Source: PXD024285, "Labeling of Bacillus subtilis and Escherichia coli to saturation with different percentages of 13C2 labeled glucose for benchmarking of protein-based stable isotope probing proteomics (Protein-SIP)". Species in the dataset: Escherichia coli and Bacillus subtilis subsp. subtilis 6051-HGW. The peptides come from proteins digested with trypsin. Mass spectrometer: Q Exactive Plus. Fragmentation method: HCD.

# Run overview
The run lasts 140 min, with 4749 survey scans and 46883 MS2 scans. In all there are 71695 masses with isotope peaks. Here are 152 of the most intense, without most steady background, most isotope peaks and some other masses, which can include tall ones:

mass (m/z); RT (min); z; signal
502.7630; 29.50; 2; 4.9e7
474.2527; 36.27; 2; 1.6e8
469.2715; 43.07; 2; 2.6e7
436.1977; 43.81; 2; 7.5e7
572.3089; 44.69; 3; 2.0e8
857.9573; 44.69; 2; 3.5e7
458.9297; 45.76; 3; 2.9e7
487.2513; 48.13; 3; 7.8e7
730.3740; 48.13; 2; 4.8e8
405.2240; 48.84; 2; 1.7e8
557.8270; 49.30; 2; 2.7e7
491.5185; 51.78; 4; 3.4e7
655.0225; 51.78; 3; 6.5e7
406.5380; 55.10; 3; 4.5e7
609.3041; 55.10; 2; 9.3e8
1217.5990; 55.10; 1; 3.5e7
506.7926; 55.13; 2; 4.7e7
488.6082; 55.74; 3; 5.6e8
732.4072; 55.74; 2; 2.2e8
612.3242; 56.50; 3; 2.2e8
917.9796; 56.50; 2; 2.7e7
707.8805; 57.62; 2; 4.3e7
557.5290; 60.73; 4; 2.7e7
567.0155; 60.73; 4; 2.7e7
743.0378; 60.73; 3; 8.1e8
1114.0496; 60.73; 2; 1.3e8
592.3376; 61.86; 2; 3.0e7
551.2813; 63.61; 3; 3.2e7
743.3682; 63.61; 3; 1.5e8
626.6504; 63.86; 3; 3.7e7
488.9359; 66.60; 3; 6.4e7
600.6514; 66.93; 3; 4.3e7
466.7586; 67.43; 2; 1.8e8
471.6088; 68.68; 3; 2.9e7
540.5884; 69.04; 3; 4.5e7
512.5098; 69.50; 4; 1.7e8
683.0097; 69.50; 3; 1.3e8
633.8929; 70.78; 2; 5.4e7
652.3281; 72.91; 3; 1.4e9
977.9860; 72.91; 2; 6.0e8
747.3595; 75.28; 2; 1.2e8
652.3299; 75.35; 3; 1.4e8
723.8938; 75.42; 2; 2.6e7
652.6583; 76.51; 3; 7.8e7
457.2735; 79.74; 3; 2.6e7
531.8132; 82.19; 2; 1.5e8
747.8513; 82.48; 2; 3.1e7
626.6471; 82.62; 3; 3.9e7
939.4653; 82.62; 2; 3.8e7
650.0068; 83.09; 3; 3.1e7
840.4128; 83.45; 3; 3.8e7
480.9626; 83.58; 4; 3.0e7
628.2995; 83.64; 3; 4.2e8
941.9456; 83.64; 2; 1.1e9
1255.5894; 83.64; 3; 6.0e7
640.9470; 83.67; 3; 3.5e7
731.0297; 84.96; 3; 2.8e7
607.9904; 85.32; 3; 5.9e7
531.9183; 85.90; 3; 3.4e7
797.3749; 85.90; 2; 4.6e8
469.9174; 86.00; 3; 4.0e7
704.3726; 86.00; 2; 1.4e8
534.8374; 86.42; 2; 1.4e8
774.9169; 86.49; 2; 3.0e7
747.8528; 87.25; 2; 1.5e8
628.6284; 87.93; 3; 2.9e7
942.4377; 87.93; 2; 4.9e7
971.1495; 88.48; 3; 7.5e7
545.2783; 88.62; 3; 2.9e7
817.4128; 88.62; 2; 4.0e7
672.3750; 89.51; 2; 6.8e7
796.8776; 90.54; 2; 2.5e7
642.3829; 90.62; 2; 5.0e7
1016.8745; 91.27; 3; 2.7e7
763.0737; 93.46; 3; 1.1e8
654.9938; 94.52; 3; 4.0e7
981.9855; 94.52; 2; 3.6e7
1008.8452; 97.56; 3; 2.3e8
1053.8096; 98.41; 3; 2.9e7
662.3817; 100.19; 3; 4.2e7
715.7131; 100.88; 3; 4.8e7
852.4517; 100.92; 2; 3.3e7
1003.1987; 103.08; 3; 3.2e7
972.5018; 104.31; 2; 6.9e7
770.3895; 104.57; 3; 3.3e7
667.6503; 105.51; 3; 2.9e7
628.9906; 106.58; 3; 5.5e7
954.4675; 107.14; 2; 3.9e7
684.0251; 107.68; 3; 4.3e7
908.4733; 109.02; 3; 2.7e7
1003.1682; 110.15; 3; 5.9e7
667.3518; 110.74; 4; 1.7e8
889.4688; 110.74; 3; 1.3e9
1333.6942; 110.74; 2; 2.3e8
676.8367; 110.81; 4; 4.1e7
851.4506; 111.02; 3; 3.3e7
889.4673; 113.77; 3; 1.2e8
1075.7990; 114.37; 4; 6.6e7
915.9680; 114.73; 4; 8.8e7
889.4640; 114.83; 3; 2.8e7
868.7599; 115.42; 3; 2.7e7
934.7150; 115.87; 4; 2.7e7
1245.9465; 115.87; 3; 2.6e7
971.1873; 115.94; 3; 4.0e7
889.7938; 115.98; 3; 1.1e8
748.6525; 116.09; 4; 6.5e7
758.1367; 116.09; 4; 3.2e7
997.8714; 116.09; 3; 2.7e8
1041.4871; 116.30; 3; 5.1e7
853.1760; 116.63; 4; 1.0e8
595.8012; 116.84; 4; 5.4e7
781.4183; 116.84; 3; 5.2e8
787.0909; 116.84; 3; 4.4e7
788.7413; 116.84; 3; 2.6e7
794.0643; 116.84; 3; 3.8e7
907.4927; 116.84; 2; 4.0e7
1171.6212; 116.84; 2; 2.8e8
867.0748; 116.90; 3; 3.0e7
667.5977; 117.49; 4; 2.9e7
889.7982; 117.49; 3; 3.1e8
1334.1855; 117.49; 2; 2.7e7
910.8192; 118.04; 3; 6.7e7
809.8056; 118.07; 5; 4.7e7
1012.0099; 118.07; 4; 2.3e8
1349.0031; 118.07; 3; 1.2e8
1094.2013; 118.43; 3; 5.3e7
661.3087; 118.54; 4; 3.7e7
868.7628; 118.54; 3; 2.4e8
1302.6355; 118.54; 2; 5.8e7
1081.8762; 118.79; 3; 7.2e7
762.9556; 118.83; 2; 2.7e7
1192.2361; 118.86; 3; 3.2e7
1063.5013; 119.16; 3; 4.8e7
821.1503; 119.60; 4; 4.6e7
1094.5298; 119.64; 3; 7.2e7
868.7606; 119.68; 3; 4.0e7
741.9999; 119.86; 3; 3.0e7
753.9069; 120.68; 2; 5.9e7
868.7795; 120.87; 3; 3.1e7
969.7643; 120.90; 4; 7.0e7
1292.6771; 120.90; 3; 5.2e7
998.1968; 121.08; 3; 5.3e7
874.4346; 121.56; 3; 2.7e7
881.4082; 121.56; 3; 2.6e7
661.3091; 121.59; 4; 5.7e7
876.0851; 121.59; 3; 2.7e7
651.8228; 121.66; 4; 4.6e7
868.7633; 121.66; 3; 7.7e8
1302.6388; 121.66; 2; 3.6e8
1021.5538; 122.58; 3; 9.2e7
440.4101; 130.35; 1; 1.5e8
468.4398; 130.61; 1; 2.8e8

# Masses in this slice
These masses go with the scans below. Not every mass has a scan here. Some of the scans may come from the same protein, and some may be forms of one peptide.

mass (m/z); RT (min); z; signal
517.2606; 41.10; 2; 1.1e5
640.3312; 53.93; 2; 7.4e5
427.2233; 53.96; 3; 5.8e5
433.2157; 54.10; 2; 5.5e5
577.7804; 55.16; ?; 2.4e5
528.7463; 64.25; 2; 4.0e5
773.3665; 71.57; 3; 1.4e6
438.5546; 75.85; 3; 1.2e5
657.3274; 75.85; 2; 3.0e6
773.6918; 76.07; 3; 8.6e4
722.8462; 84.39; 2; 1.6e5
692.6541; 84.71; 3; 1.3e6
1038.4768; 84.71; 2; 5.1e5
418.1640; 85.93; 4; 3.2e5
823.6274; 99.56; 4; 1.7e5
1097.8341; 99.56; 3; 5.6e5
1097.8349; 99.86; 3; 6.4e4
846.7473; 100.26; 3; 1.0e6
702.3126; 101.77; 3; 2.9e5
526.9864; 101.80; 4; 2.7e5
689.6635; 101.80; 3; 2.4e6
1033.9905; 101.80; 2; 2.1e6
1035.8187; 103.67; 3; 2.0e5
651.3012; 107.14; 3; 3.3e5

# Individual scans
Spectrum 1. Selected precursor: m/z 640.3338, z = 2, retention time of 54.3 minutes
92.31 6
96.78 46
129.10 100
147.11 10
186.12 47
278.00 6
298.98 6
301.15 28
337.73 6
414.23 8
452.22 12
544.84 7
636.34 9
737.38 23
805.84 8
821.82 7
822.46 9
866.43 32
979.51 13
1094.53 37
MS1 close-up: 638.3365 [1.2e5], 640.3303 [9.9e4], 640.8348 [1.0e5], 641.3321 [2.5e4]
Best candidate: GKDIETALSMSK, firm, 99%
From: Zinc-dependent sulfurtransferase SufU (sufU, O32163)
Ions assigned: y1+ = 147.11, y4+ = 452.22, y6+ = 636.34, y7+ = 737.38, y8+ = 866.43, y9+ = 979.51, y10+ = 1094.53, b2+ = 186.12, b3+ = 301.15, b4+ = 414.23, y1-H2O+ = 129.10

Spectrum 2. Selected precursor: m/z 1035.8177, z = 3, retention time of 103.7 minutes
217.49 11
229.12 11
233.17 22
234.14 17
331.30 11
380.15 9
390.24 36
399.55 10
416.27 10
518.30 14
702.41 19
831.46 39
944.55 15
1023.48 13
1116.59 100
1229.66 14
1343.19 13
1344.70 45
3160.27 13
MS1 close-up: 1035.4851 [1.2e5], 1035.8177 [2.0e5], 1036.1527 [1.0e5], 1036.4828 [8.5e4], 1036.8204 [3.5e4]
Best candidate: IFSDMMQGKEYDDSIDLGDIEALQGVSK with an M+1 precursor, good, 85%
From: Zinc-dependent sulfurtransferase SufU (sufU, O32163)
Ions assigned: y2+ = 234.14, y4+ = 390.24, y5+ = 518.30, y7+ = 702.41, y8+ = 831.46, y9+ = 944.55, y11+ = 1116.59, y12+ = 1229.66, y13+ = 1344.70, a2+ = 233.17, internal-ID = 229.12

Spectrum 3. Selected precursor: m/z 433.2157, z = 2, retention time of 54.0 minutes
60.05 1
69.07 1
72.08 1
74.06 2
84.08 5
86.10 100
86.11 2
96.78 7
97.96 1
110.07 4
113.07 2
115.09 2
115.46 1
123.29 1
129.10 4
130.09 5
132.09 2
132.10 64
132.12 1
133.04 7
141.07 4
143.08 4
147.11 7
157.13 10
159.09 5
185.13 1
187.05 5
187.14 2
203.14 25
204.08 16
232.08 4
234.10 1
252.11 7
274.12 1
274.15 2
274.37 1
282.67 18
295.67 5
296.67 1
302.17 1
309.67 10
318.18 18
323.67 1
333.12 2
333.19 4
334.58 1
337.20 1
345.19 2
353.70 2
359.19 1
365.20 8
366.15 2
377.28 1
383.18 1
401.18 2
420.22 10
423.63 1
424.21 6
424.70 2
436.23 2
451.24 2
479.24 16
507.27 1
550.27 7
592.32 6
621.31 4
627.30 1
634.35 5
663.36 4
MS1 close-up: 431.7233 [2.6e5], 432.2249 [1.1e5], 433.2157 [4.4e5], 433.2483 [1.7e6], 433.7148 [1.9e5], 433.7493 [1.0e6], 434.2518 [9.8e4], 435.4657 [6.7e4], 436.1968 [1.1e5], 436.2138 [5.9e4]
Best candidate: C(cam)ATLSWK, good, 95%
From: Zinc-dependent sulfurtransferase SufU (sufU, O32163)
Ions assigned: y1+ = 147.11, y2+ = 333.19, y3+ = 420.22, y5+ = 634.35, b2+ = 232.08, b3+ = 333.12, y1-H2O+ = 129.10, y1-NH3+ = 130.09, a1+ = 133.04, a2+ = 204.08, prec-H2O++ = 424.21, prec-NH3++ = 424.70, internal-TLS = 302.17, S immonium = 60.05, T immonium = 74.06, K-NH3 immonium = 84.08, L/I immonium = 86.10, W immonium = 159.09

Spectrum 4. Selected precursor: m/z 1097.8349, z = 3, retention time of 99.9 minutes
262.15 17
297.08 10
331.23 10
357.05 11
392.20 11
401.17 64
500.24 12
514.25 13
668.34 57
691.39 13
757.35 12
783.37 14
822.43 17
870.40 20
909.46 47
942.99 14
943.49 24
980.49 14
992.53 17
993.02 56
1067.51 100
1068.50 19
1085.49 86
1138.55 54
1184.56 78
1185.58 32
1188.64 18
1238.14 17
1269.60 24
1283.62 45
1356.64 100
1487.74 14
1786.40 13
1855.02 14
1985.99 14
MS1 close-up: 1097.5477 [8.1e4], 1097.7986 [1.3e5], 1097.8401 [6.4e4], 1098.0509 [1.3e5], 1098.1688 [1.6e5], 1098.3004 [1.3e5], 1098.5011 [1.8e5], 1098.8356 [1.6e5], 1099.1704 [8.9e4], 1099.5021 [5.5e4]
Best candidate: LDGDIVEDAKFEGEGC(cam)SISMASASMMTQAIK, good, 90%
From: Zinc-dependent sulfurtransferase SufU (sufU, O32163)
Ions assigned: y3+ = 331.23, y6+ = 691.39, y7+ = 822.43, y8+ = 909.46, y9+ = 980.49, y10+ = 1067.51, y11+ = 1138.55, y12+ = 1269.60, y13+ = 1356.64, b4+ = 401.17, b5+ = 514.25, b11-H2O+ = 1185.58

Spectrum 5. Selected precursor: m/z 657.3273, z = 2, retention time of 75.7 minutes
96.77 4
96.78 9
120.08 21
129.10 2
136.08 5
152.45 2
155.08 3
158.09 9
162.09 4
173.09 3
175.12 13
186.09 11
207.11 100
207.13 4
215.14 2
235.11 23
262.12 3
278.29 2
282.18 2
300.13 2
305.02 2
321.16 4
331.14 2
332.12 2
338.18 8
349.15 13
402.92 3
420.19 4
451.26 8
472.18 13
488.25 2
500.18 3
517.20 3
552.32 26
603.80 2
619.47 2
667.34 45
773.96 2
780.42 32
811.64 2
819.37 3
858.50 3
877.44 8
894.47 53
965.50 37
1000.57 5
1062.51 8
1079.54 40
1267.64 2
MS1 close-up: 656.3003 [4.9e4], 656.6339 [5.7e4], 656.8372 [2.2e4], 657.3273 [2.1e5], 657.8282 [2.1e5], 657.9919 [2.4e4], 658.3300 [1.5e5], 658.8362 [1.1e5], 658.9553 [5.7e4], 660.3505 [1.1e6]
Best candidate: SFNANLDTLYR, firm, 99%
From: Zinc-dependent sulfurtransferase SufU (sufU, O32163)
Ions assigned: y1+ = 175.12, y2+ = 338.18, y3+ = 451.26, y4+ = 552.32, y5+ = 667.34, y6+ = 780.42, y7+ = 894.47, y8+ = 965.50, y9+ = 1079.54, b2+ = 235.11, b3+ = 349.15, b4+ = 420.19, y1-NH3+ = 158.09, y7-NH3+ = 877.44, y9-NH3+ = 1062.51, b3-H2O+ = 331.14, b3-NH3+ = 332.12, b5-NH3+ = 517.20, a2+ = 207.11, a3+ = 321.16, internal-NA = 186.09, internal-FN = 262.12, internal-NAN = 300.13, F immonium = 120.08, Y immonium = 136.08

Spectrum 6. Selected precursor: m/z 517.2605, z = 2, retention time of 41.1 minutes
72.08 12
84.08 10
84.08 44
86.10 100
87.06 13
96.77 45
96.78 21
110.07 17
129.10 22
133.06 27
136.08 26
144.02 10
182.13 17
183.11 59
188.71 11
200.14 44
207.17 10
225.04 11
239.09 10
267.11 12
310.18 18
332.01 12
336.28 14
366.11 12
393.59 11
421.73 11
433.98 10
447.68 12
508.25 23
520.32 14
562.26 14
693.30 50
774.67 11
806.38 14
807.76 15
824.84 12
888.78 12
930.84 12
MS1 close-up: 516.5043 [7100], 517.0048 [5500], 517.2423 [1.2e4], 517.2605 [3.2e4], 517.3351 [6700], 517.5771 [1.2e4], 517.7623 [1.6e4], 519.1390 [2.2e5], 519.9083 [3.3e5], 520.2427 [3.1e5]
Best candidate: QVIMDHYK, firm, 99%
From: Zinc-dependent sulfurtransferase SufU (sufU, O32163)
Ions assigned: y2+ = 310.18, y4+ = 562.26, y5+ = 693.30, y6+ = 806.38, y1-H2O+ = 129.10, a2+ = 200.14, prec-H2O++ = 508.25, V immonium = 72.08, K-NH3 immonium = 84.08, L/I immonium = 86.10, H immonium = 110.07, Y immonium = 136.08

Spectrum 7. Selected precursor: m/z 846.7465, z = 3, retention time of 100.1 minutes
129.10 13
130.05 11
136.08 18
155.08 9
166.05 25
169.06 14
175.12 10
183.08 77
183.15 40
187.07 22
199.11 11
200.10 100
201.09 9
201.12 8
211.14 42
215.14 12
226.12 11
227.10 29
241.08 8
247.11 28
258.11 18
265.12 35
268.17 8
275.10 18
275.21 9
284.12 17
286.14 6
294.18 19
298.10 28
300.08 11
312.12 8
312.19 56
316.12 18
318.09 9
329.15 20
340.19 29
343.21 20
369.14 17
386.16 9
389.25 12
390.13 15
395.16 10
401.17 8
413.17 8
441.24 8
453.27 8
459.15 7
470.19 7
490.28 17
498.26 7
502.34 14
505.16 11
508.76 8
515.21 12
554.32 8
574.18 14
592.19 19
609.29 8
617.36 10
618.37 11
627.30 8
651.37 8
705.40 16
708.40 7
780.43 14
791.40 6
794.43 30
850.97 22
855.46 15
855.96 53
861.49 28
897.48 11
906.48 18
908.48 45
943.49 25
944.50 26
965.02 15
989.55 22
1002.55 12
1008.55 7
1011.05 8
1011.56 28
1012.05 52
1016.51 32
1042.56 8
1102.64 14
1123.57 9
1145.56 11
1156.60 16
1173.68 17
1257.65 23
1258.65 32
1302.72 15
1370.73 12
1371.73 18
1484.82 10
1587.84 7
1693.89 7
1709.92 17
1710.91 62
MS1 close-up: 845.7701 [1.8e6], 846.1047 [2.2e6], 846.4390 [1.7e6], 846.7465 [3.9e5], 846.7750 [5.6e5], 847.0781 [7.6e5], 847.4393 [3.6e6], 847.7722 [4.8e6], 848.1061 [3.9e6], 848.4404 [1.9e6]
Best candidate: EYDDSIDLGDIEALQGVSKFPAR, firm, 99%
From: Zinc-dependent sulfurtransferase SufU (sufU, O32163)
Ions assigned: y1+ = 175.12, y3+ = 343.21, y4+ = 490.28, y5+ = 618.37, y6+ = 705.40, y8+ = 861.49, y9+ = 989.55, y10+ = 1102.64, y11+ = 1173.68, y12+ = 1302.72, y13++ = 708.40, y15+ = 1587.84, y15++ = 794.43, y16++ = 850.97, y17++ = 908.48, y18++ = 965.02, y19++ = 1008.55, y21++ = 1123.57, b2-H2O+ = 275.10, b3-H2O+ = 390.13, b4-H2O+ = 505.16, b5-H2O+ = 592.19, a2+ = 265.12, internal-DLG = 286.14, internal-DDS-H2O = 300.08, internal-DDS = 318.09, internal-DLGD = 401.17, Y immonium = 136.08
Looks chimeric with: AQEGEPLTPELLTNVYYDLNKK, 3+, precursor 845.77. Ions: b2+ = 200.10, y2+ = 275.21, b3+ = 329.15, b4+ = 386.16, y3+ = 389.25, y4+ = 502.34, b5+ = 515.21, y5+ = 617.36, y6+ = 780.43, y7+ = 943.49, y8+ = 1042.56, y9+ = 1156.60, y10+ = 1257.65, y11+ = 1370.73, y14+ = 1709.92

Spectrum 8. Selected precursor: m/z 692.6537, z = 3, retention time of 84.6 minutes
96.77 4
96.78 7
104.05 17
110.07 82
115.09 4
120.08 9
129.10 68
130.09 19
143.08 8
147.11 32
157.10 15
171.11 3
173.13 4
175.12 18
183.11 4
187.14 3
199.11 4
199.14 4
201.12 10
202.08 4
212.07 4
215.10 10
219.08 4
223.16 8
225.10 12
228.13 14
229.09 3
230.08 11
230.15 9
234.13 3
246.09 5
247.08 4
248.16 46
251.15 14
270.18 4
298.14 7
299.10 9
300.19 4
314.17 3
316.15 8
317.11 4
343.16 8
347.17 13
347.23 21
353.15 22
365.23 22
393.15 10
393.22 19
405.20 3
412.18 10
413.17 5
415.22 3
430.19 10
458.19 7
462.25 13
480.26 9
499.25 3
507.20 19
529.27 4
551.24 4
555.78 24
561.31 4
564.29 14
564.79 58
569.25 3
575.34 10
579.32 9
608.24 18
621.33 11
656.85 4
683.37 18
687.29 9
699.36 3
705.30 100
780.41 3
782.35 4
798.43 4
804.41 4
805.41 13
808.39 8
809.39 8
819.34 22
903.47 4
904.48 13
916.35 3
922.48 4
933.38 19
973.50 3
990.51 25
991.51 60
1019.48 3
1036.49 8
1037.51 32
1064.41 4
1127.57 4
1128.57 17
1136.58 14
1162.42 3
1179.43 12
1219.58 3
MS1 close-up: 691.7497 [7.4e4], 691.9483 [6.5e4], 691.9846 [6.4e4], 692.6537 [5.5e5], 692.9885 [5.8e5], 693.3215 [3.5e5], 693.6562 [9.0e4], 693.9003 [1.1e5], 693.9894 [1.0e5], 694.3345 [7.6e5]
Best candidate: GVLNDSIVVDMNNPTC(cam)GDR, firm, 99%
From: Zinc-dependent sulfurtransferase SufU (sufU, O32163)
Ions assigned: y1+ = 175.12, y3+ = 347.17, y4+ = 507.20, y5+ = 608.24, y6+ = 705.30, y6++ = 353.15, y7+ = 819.34, y8+ = 933.38, y9+ = 1064.41, y10+ = 1179.43, b2+ = 157.10, b3+ = 270.18, b5+ = 499.25, b7+ = 699.36, b8+ = 798.43, y6-H2O+ = 687.29, y8-NH3+ = 916.35, y8-H2O++ = 458.19, y10-NH3+ = 1162.42, b6-NH3+ = 569.25, b8-H2O+ = 780.41, a2+ = 129.10, internal-DSI-H2O = 298.14, internal-NDS-H2O = 299.10, internal-SIV = 300.19, internal-VVD = 314.17, internal-DSI = 316.15, internal-NDS = 317.11, internal-LND = 343.16, internal-DSIV = 415.22, internal-LNDS = 430.19, M immonium = 104.05

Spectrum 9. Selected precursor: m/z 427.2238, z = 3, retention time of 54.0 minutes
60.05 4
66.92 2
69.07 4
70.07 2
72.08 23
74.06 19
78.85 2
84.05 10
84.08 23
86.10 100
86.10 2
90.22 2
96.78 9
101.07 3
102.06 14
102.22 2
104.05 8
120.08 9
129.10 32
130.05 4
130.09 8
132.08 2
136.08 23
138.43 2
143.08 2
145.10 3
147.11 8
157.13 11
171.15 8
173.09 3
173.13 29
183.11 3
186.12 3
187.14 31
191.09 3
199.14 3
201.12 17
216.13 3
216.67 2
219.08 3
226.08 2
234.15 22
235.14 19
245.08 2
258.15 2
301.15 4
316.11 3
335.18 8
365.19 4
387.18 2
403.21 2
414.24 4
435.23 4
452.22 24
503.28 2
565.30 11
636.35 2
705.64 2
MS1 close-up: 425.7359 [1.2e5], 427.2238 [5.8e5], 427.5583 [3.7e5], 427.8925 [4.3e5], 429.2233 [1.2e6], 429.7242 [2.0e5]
The same neutral mass as scan 1, at another charge and at about the same time. The peaks in common include that scan's b2+, b3+, b4+, y1+, y4+ and y6+.
Best candidate: GKDIETALSMSK, firm, 99%
From: Zinc-dependent sulfurtransferase SufU (sufU, O32163)
Ions assigned: y1+ = 147.11, y1++ = 74.06, y2+ = 234.15, y3+ = 365.19, y4+ = 452.22, y5+ = 565.30, y6+ = 636.35, b2+ = 186.12, b3+ = 301.15, b4+ = 414.24, y1-H2O+ = 129.10, y1-NH3+ = 130.09, y2-H2O+ = 216.13, S immonium = 60.05, E-H2O immonium = 84.05, K-NH3 immonium = 84.08, L/I immonium = 86.10, E immonium = 102.06, M immonium = 104.05

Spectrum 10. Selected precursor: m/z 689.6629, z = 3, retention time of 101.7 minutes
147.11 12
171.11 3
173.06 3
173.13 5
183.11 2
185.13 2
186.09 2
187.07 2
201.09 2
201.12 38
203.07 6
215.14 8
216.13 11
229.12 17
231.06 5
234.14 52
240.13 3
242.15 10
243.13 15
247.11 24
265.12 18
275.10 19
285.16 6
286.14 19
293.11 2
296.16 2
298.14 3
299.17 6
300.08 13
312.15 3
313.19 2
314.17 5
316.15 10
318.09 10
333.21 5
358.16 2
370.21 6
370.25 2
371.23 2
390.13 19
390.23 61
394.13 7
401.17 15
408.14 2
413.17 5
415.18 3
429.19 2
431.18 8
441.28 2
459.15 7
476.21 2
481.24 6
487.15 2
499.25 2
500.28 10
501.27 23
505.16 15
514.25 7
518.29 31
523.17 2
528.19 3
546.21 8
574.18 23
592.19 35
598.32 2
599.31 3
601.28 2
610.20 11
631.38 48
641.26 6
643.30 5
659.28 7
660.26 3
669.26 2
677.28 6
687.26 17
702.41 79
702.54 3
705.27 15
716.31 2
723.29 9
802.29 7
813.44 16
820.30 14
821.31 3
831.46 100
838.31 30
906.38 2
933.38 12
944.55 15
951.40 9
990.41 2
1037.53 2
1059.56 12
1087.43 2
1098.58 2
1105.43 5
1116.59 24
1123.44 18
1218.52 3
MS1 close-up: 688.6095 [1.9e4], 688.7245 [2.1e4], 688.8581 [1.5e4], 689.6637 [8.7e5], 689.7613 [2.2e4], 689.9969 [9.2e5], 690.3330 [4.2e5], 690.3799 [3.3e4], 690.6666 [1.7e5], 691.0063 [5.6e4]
Against scan 7, this peptide measures about 471.25 Da lighter. Shifted by that mass: scan 7's y6+ to 234.14 (y2+ here), y8+ to 390.23 (y4+ here), y9+ to 518.29 (y5+ here), y10+ to 631.38 (y6+ here), y11+ to 702.41 (y7+ here).
Best candidate: EYDDSIDLGDIEALQGVSK, firm, 99%
From: Zinc-dependent sulfurtransferase SufU (sufU, O32163)
Ions assigned: y1+ = 147.11, y2+ = 234.14, y3+ = 333.21, y4+ = 390.23, y5+ = 518.29, y6+ = 631.38, y7+ = 702.41, y8+ = 831.46, y9+ = 944.55, y10+ = 1059.56, y11+ = 1116.59, b2+ = 293.11, b3+ = 408.14, b4+ = 523.17, b5+ = 610.20, b6+ = 723.29, b7+ = 838.31, b8+ = 951.40, b10+ = 1123.44, y2-H2O+ = 216.13, y5-H2O+ = 500.28, y5-NH3+ = 501.27, y8-H2O+ = 813.44, y11-H2O+ = 1098.58, b2-H2O+ = 275.10, b3-H2O+ = 390.13, b4-H2O+ = 505.16, b5-H2O+ = 592.19, b6-H2O+ = 705.27, b7-H2O+ = 820.30, b8-H2O+ = 933.38, b9-H2O+ = 990.41, b10-H2O+ = 1105.43, b11-H2O+ = 1218.52, a2+ = 265.12, internal-LG = 171.11, internal-GD = 173.06, internal-SI-CO = 173.13, internal-SI-H2O = 183.11, internal-AL = 185.13, internal-QG = 186.09, internal-EA = 201.09, internal-SI = 201.12, internal-DS = 203.07, internal-IE-CO = 215.14, internal-ID = 229.12, internal-DD = 231.06, internal-LQ = 242.15, internal-IE = 243.13, internal-QGV = 285.16, internal-DLG = 286.14, internal-IEA-H2O = 296.16, internal-DSI-H2O = 298.14, internal-LQG = 299.17, internal-DDS-H2O = 300.08, internal-ALQ = 313.19, internal-IEA = 314.17, internal-DSI = 316.15, internal-DDS = 318.09, internal-DIE = 358.16, internal-ALQG = 370.21, internal-YDD = 394.13, internal-DLGD = 401.17, internal-GDIE = 415.18, internal-DIEA = 429.19, internal-DDSI = 431.18

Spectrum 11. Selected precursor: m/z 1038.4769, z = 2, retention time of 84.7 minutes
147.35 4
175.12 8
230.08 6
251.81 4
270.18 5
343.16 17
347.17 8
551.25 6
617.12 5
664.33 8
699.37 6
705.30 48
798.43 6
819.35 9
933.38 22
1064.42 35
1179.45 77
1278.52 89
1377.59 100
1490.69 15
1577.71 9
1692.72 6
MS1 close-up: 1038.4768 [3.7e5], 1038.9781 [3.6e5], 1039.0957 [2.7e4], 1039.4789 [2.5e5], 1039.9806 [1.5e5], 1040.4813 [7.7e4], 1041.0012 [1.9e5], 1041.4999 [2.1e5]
The same neutral mass as scan 8, in a different charge state and at about the same time. The peaks in common include that scan's b8+, y1+, y3+, y6+, y7+, y8+, y9+ and y10+.
Best candidate: GVLNDSIVVDMNNPTC(cam)GDR, firm, 99%
From: Zinc-dependent sulfurtransferase SufU (sufU, O32163)
Ions assigned: y1+ = 175.12, y3+ = 347.17, y6+ = 705.30, y7+ = 819.35, y8+ = 933.38, y9+ = 1064.42, y10+ = 1179.45, y11+ = 1278.52, y12+ = 1377.59, y13+ = 1490.69, y14+ = 1577.71, y15+ = 1692.72, b3+ = 270.18, b7+ = 699.37, b8+ = 798.43, internal-ND = 230.08, internal-LND = 343.16

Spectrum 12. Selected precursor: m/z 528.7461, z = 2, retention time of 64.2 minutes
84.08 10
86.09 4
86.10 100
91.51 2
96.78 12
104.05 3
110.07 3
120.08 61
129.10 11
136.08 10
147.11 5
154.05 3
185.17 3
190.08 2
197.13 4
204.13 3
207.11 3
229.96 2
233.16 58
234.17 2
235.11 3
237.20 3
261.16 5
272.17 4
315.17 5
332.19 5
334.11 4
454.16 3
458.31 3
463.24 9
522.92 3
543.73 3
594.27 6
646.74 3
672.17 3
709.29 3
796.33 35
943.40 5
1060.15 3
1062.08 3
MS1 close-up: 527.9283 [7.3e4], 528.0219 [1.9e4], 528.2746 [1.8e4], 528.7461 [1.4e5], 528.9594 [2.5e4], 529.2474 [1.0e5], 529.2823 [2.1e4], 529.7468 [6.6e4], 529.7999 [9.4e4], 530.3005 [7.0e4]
Best candidate: IFSDMMQGK, firm, 99%
From: Zinc-dependent sulfurtransferase SufU (sufU, O32163)
Ions assigned: y1+ = 147.11, y2+ = 204.13, y3+ = 332.19, y4+ = 463.24, y5+ = 594.27, y6+ = 709.29, y7+ = 796.33, y8+ = 943.40, b2+ = 261.16, y1-H2O+ = 129.10, y3-NH3+ = 315.17, a2+ = 233.16, internal-FS-CO = 207.11, internal-FS = 235.11, internal-SDM = 334.11, K-NH3 immonium = 84.08, L/I immonium = 86.10, M immonium = 104.05, F immonium = 120.08, a2+ isotope = 234.17

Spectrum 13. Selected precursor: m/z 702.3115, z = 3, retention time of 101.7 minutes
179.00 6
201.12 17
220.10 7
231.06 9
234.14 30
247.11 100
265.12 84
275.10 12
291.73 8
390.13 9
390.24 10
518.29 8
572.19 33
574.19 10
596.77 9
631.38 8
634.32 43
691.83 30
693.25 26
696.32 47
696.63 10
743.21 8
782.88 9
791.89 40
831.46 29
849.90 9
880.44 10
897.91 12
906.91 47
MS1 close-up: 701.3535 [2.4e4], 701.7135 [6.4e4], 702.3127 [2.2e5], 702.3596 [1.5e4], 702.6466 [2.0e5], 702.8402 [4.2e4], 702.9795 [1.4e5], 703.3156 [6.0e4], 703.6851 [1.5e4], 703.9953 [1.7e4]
Compared with scan 10, the neutral mass is about 37.95 Da heavier. Shared peaks include that scan's y2+, y4+, y5+, y6+ and y8+.
Best candidate: EYDDSIDLGDIEALQGVSK, carrying a calcium ion in place of two protons (+37.947 Da) at an undetermined site, good, 90%
From: Zinc-dependent sulfurtransferase SufU (sufU, O32163)
Ions assigned: y2+ = 234.14, y4+ = 390.24, y5+ = 518.29, y6+ = 631.38, y8+ = 831.46, y12++ = 634.32, y13++ = 691.83, y15++ = 791.89, y17++ = 906.91, y15-H2O++ = 782.88, y17-H2O++ = 897.91, b2-H2O+ = 275.10, b3-H2O+ = 390.13, a2+ = 265.12, prec-H2O+++ = 696.32, prec-NH3+++ = 696.63, internal-SI = 201.12, internal-DD = 231.06

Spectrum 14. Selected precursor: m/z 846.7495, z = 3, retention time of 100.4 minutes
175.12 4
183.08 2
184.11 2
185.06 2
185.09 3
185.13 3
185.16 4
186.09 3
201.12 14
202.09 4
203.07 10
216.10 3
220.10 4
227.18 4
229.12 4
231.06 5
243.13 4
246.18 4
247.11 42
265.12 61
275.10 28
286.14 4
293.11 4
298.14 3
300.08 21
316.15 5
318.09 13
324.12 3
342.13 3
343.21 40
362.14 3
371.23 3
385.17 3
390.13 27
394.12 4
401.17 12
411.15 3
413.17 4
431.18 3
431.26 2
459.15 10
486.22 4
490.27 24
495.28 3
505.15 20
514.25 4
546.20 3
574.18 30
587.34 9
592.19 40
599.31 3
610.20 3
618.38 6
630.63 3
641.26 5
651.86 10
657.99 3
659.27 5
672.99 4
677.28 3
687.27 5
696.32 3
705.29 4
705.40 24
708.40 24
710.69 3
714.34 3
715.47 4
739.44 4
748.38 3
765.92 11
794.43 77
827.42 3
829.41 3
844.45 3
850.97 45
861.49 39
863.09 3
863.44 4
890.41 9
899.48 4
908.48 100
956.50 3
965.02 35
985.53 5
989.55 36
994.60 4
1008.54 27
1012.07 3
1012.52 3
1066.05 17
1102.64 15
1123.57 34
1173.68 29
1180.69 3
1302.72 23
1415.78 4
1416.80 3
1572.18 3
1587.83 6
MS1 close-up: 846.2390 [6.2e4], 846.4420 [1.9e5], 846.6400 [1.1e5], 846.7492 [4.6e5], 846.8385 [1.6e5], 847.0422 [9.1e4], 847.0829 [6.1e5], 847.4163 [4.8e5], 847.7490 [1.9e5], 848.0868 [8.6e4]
Same precursor as scan 7 and at about the same time. Shared peaks include that scan's y12+, y13++, y15++, y16++, y17++, y18++, y19++ and y21++.
Best candidate: EYDDSIDLGDIEALQGVSKFPAR, firm, 99%
From: Zinc-dependent sulfurtransferase SufU (sufU, O32163)
Ions assigned: y1+ = 175.12, y3+ = 343.21, y4+ = 490.27, y5+ = 618.38, y6+ = 705.40, y8+ = 861.49, y9+ = 989.55, y9++ = 495.28, y10+ = 1102.64, y11+ = 1173.68, y11++ = 587.34, y12+ = 1302.72, y12++ = 651.86, y13++ = 708.40, y14++ = 765.92, y15++ = 794.43, y16++ = 850.97, y17++ = 908.48, y18++ = 965.02, y19++ = 1008.54, y20++ = 1066.05, y21++ = 1123.57, b2+ = 293.11, b5+ = 610.20, y17-H2O++ = 899.48, y18-NH3++ = 956.50, b2-H2O+ = 275.10, b3-H2O+ = 390.13, b4-H2O+ = 505.15, b5-H2O+ = 592.19, a2+ = 265.12, internal-DS-H2O = 185.06, internal-AL = 185.13, internal-QG = 186.09, internal-SI = 201.12, internal-DS = 203.07, internal-ID = 229.12, internal-DD = 231.06, internal-IE = 243.13, internal-DLG = 286.14, internal-DSI-H2O = 298.14, internal-DDS-H2O = 300.08, internal-DSI = 316.15, internal-DDS = 318.09, internal-YDD = 394.12, internal-DLGD = 401.17, internal-DDSI = 431.18

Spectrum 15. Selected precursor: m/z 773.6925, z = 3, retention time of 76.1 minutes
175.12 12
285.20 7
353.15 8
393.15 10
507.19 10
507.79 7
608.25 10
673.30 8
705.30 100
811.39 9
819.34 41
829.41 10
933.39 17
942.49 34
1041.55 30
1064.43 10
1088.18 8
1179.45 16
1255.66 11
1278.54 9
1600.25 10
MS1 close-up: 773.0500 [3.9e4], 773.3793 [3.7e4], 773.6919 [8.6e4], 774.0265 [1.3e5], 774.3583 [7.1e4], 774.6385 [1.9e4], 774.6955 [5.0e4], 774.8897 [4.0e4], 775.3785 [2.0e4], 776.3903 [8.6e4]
Compared with scan 8, the neutral mass is about 243.12 Da heavier. Shared peaks include scan 8's y4+, y5+, y6+, y6++, y7+, y8+, y9+ and y10+. Moved by the same mass: that scan's b7+ to 942.49 (b9+ here), b8+ to 1041.55 (b10+ here).
Best candidate: N(deam)KGVLNDSIVVDMNNPTC(cam)GDR, tentative, 60%; else NKGVLN(deam)DSIVVDMNNPTC(cam)GDR, speculative, 35%
Too few site-determining ions to place the modification firmly.
From: Zinc-dependent sulfurtransferase SufU (sufU, O32163)
Ions assigned under the best match: y1+ = 175.12, y4+ = 507.19, y5+ = 608.25, y6+ = 705.30, y6++ = 353.15, y7+ = 819.34, y8+ = 933.39, y9+ = 1064.43, y10+ = 1179.45, y11+ = 1278.54, b8+ = 829.41, b9+ = 942.49, b10+ = 1041.55, b12+ = 1255.66, b8-H2O+ = 811.39

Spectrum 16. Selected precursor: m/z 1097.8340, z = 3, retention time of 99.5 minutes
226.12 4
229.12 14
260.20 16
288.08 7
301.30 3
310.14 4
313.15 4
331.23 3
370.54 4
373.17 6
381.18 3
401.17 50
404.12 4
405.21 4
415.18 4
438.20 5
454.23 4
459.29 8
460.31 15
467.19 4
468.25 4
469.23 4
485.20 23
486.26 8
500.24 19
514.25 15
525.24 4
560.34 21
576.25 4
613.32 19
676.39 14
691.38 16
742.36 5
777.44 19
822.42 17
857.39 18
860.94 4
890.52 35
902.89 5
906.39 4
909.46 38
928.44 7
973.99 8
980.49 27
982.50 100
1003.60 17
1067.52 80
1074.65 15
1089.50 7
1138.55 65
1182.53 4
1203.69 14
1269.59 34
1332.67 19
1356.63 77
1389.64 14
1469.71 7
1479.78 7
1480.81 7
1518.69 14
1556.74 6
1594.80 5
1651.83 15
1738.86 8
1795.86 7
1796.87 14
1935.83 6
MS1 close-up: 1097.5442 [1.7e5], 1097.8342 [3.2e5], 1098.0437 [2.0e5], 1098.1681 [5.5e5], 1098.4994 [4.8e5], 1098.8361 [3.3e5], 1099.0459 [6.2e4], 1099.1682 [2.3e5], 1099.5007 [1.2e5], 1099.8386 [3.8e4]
Same precursor as scan 4 and at about the same time. The peaks in common include scan 4's y6+, y7+, y8+, y9+, y10+, y11+, y12+ and y13+.
Best candidate: LDGDIVEDAKFEGEGC(cam)SISMASASMMTQAIK, firm, 99%
From: Zinc-dependent sulfurtransferase SufU (sufU, O32163)
Ions assigned: y2+ = 260.20, y3+ = 331.23, y4+ = 459.29, y5+ = 560.34, y6+ = 691.38, y7+ = 822.42, y8+ = 909.46, y9+ = 980.49, y10+ = 1067.52, y11+ = 1138.55, y12+ = 1269.59, y13+ = 1356.63, y14+ = 1469.71, y15+ = 1556.74, y22++ = 1182.53, b2+ = 229.12, b4+ = 401.17, b5+ = 514.25, b6+ = 613.32, b7+ = 742.36, b8+ = 857.39, b9+ = 928.44, b13+ = 1389.64, b14+ = 1518.69, b18+ = 1935.83, b17-H2O++ = 902.89, a4+ = 373.17, internal-DGD = 288.08, internal-GEGC(cam) = 404.12, internal-KFE = 405.21, internal-VEDA = 415.18

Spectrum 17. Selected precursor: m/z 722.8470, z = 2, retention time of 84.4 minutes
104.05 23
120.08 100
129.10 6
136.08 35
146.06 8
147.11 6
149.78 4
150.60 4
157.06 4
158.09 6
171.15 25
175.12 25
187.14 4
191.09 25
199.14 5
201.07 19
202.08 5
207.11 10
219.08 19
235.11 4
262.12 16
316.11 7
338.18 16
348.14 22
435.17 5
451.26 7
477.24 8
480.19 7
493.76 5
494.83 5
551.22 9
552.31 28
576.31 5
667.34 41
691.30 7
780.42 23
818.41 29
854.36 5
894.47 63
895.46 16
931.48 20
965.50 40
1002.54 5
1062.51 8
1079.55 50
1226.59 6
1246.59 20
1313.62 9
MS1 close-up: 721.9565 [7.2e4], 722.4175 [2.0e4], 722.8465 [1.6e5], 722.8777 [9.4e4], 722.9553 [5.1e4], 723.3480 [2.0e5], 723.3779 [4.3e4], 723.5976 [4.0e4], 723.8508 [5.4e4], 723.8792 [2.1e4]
Against scan 5, the neutral mass is about 131.04 Da heavier. Recurring here: that scan's y2+, y3+, y4+, y5+, y6+, y7+, y8+ and y9+. Shifted by that mass: that scan's b3+ to 480.19 (b4+ here), b4+ to 551.22 (b5+ here).
Best candidate: MSFNANLDTLYR, firm, 99%
From: Zinc-dependent sulfurtransferase SufU (sufU, O32163)
Ions assigned: y1+ = 175.12, y2+ = 338.18, y3+ = 451.26, y4+ = 552.31, y5+ = 667.34, y6+ = 780.42, y7+ = 894.47, y8+ = 965.50, y9+ = 1079.55, y10+ = 1226.59, y11+ = 1313.62, b2+ = 219.08, b4+ = 480.19, b5+ = 551.22, y1-NH3+ = 158.09, y9-NH3+ = 1062.51, b2-H2O+ = 201.07, b3-H2O+ = 348.14, a2+ = 191.09, internal-SF-CO = 207.11, internal-SF = 235.11, internal-FN = 262.12, M immonium = 104.05, F immonium = 120.08, Y immonium = 136.08

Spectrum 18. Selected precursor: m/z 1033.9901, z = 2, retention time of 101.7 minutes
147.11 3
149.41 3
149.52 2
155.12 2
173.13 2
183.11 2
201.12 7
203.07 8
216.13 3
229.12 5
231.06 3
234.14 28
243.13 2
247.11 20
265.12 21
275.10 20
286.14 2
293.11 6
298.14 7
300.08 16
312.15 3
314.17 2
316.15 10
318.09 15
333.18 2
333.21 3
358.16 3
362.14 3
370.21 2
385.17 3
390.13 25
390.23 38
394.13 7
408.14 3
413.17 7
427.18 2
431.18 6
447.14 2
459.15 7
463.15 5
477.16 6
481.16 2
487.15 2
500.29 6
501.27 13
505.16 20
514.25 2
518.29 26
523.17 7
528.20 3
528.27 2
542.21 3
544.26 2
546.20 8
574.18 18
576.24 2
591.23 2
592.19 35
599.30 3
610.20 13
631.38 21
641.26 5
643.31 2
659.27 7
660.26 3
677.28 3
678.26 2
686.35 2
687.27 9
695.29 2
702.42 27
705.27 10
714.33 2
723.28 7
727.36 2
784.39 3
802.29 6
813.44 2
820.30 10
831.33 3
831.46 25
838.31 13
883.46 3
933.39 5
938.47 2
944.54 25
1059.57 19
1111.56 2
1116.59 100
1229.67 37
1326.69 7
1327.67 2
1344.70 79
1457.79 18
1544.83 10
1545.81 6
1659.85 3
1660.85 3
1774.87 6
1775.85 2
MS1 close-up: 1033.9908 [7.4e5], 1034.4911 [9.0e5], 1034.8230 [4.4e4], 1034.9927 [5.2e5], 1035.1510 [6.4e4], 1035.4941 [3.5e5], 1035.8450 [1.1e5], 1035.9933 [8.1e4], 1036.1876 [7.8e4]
Same neutral mass as scan 10, at another charge and at about the same time. Recurring here: that scan's y4+, y5+, y6+, y7+, y8+, y9+, y10+ and y11+.
Best candidate: EYDDSIDLGDIEALQGVSK, firm, 99%
From: Zinc-dependent sulfurtransferase SufU (sufU, O32163)
Ions assigned: y1+ = 147.11, y2+ = 234.14, y3+ = 333.21, y4+ = 390.23, y5+ = 518.29, y6+ = 631.38, y7+ = 702.42, y8+ = 831.46, y9+ = 944.54, y10+ = 1059.57, y11+ = 1116.59, y12+ = 1229.67, y13+ = 1344.70, y14+ = 1457.79, y16+ = 1659.85, y17+ = 1774.87, b2+ = 293.11, b3+ = 408.14, b4+ = 523.17, b5+ = 610.20, b6+ = 723.28, b7+ = 838.31, y2-H2O+ = 216.13, y5-H2O+ = 500.29, y5-NH3+ = 501.27, y8-H2O+ = 813.44, y13-H2O+ = 1326.69, y13-NH3+ = 1327.67, b2-H2O+ = 275.10, b3-H2O+ = 390.13, b4-H2O+ = 505.16, b5-H2O+ = 592.19, b6-H2O+ = 705.27, b7-H2O+ = 820.30, b8-H2O+ = 933.39, a2+ = 265.12, a6+ = 695.29, internal-SI-CO = 173.13, internal-SI-H2O = 183.11, internal-SI = 201.12, internal-DS = 203.07, internal-ID = 229.12, internal-DD = 231.06, internal-IE = 243.13, internal-DLG = 286.14, internal-DSI-H2O = 298.14, internal-DDS-H2O = 300.08, internal-IEA = 314.17, internal-DSI = 316.15, internal-DDS = 318.09, internal-DIE = 358.16, internal-ALQG = 370.21, internal-YDD = 394.13, internal-DDSI = 431.18, internal-YDDS = 481.16, y16+ isotope = 1660.85

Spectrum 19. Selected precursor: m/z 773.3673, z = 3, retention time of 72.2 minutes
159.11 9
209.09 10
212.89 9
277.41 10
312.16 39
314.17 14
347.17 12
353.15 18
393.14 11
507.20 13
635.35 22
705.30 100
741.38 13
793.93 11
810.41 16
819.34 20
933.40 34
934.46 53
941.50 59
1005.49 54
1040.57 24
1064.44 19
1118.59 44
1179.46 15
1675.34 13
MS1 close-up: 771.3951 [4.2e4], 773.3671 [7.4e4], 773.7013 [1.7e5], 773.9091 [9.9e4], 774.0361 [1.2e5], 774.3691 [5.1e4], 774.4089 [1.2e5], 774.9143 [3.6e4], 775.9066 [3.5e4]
Compared with scan 8, the neutral mass is about 242.14 Da heavier. Shared peaks include that scan's y3+, y4+, y6+, y6++, y7+ and y8+. Moved by the same mass: scan 8's b5+ to 741.38 (b7+ here), b7+ to 941.50 (b9+ here), b8+ to 1040.57 (b10+ here).
Best candidate: NKGVLNDSIVVDMNNPTC(cam)GDR, firm, 99%
From: Zinc-dependent sulfurtransferase SufU (sufU, O32163)
Ions assigned: y3+ = 347.17, y4+ = 507.20, y6+ = 705.30, y6++ = 353.15, y7+ = 819.34, y8+ = 933.40, y9+ = 1064.44, y10+ = 1179.46, b7+ = 741.38, b9+ = 941.50, b10+ = 1040.57, b8-H2O+ = 810.41, internal-VVD = 314.17

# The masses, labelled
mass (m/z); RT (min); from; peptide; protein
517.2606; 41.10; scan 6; QVIMDHYK; sufU
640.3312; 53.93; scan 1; GKDIETALSMSK; sufU
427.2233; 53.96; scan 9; GKDIETALSMSK; sufU
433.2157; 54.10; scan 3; C(cam)ATLSWK; sufU
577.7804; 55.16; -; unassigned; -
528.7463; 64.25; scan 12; IFSDMMQGK; sufU
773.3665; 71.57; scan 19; NKGVLNDSIVVDMNNPTC(cam)GDR; sufU
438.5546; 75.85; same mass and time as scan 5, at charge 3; SFNANLDTLYR; sufU
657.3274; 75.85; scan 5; SFNANLDTLYR; sufU
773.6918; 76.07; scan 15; N(deam)KGVLNDSIVVDMNNPTC(cam)GDR (site uncertain); sufU
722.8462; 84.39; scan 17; MSFNANLDTLYR; sufU
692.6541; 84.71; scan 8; GVLNDSIVVDMNNPTC(cam)GDR; sufU
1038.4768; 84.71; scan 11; GVLNDSIVVDMNNPTC(cam)GDR; sufU
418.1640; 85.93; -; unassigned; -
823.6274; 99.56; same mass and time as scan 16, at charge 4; LDGDIVEDAKFEGEGC(cam)SISMASASMMTQAIK; sufU
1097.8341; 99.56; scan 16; LDGDIVEDAKFEGEGC(cam)SISMASASMMTQAIK; sufU
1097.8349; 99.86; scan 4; LDGDIVEDAKFEGEGC(cam)SISMASASMMTQAIK; sufU
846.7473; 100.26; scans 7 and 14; EYDDSIDLGDIEALQGVSKFPAR; sufU
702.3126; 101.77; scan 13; EYDDSIDLGDIEALQGVSK, carrying a calcium ion in place of two protons (+37.947 Da) at an undetermined site; sufU
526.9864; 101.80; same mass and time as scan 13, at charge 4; EYDDSIDLGDIEALQGVSK with a calcium ion in place of two protons (+37.947 Da); the site is not settled; sufU
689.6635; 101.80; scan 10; EYDDSIDLGDIEALQGVSK; sufU
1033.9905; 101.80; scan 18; EYDDSIDLGDIEALQGVSK; sufU
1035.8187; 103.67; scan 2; IFSDMMQGKEYDDSIDLGDIEALQGVSK with an M+1 precursor; sufU
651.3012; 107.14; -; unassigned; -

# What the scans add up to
- Scans 1, 2, 3, 4, 5, 6, 7, 8, 9, 10, 11, 12, 13, 14, 15, 16, 17, 18 and 19: 12 peptides of Zinc-dependent sulfurtransferase SufU (sufU, O32163). These scans cover residues 1-20, 24-44, 51-125 and 128-134 of its 147 residues.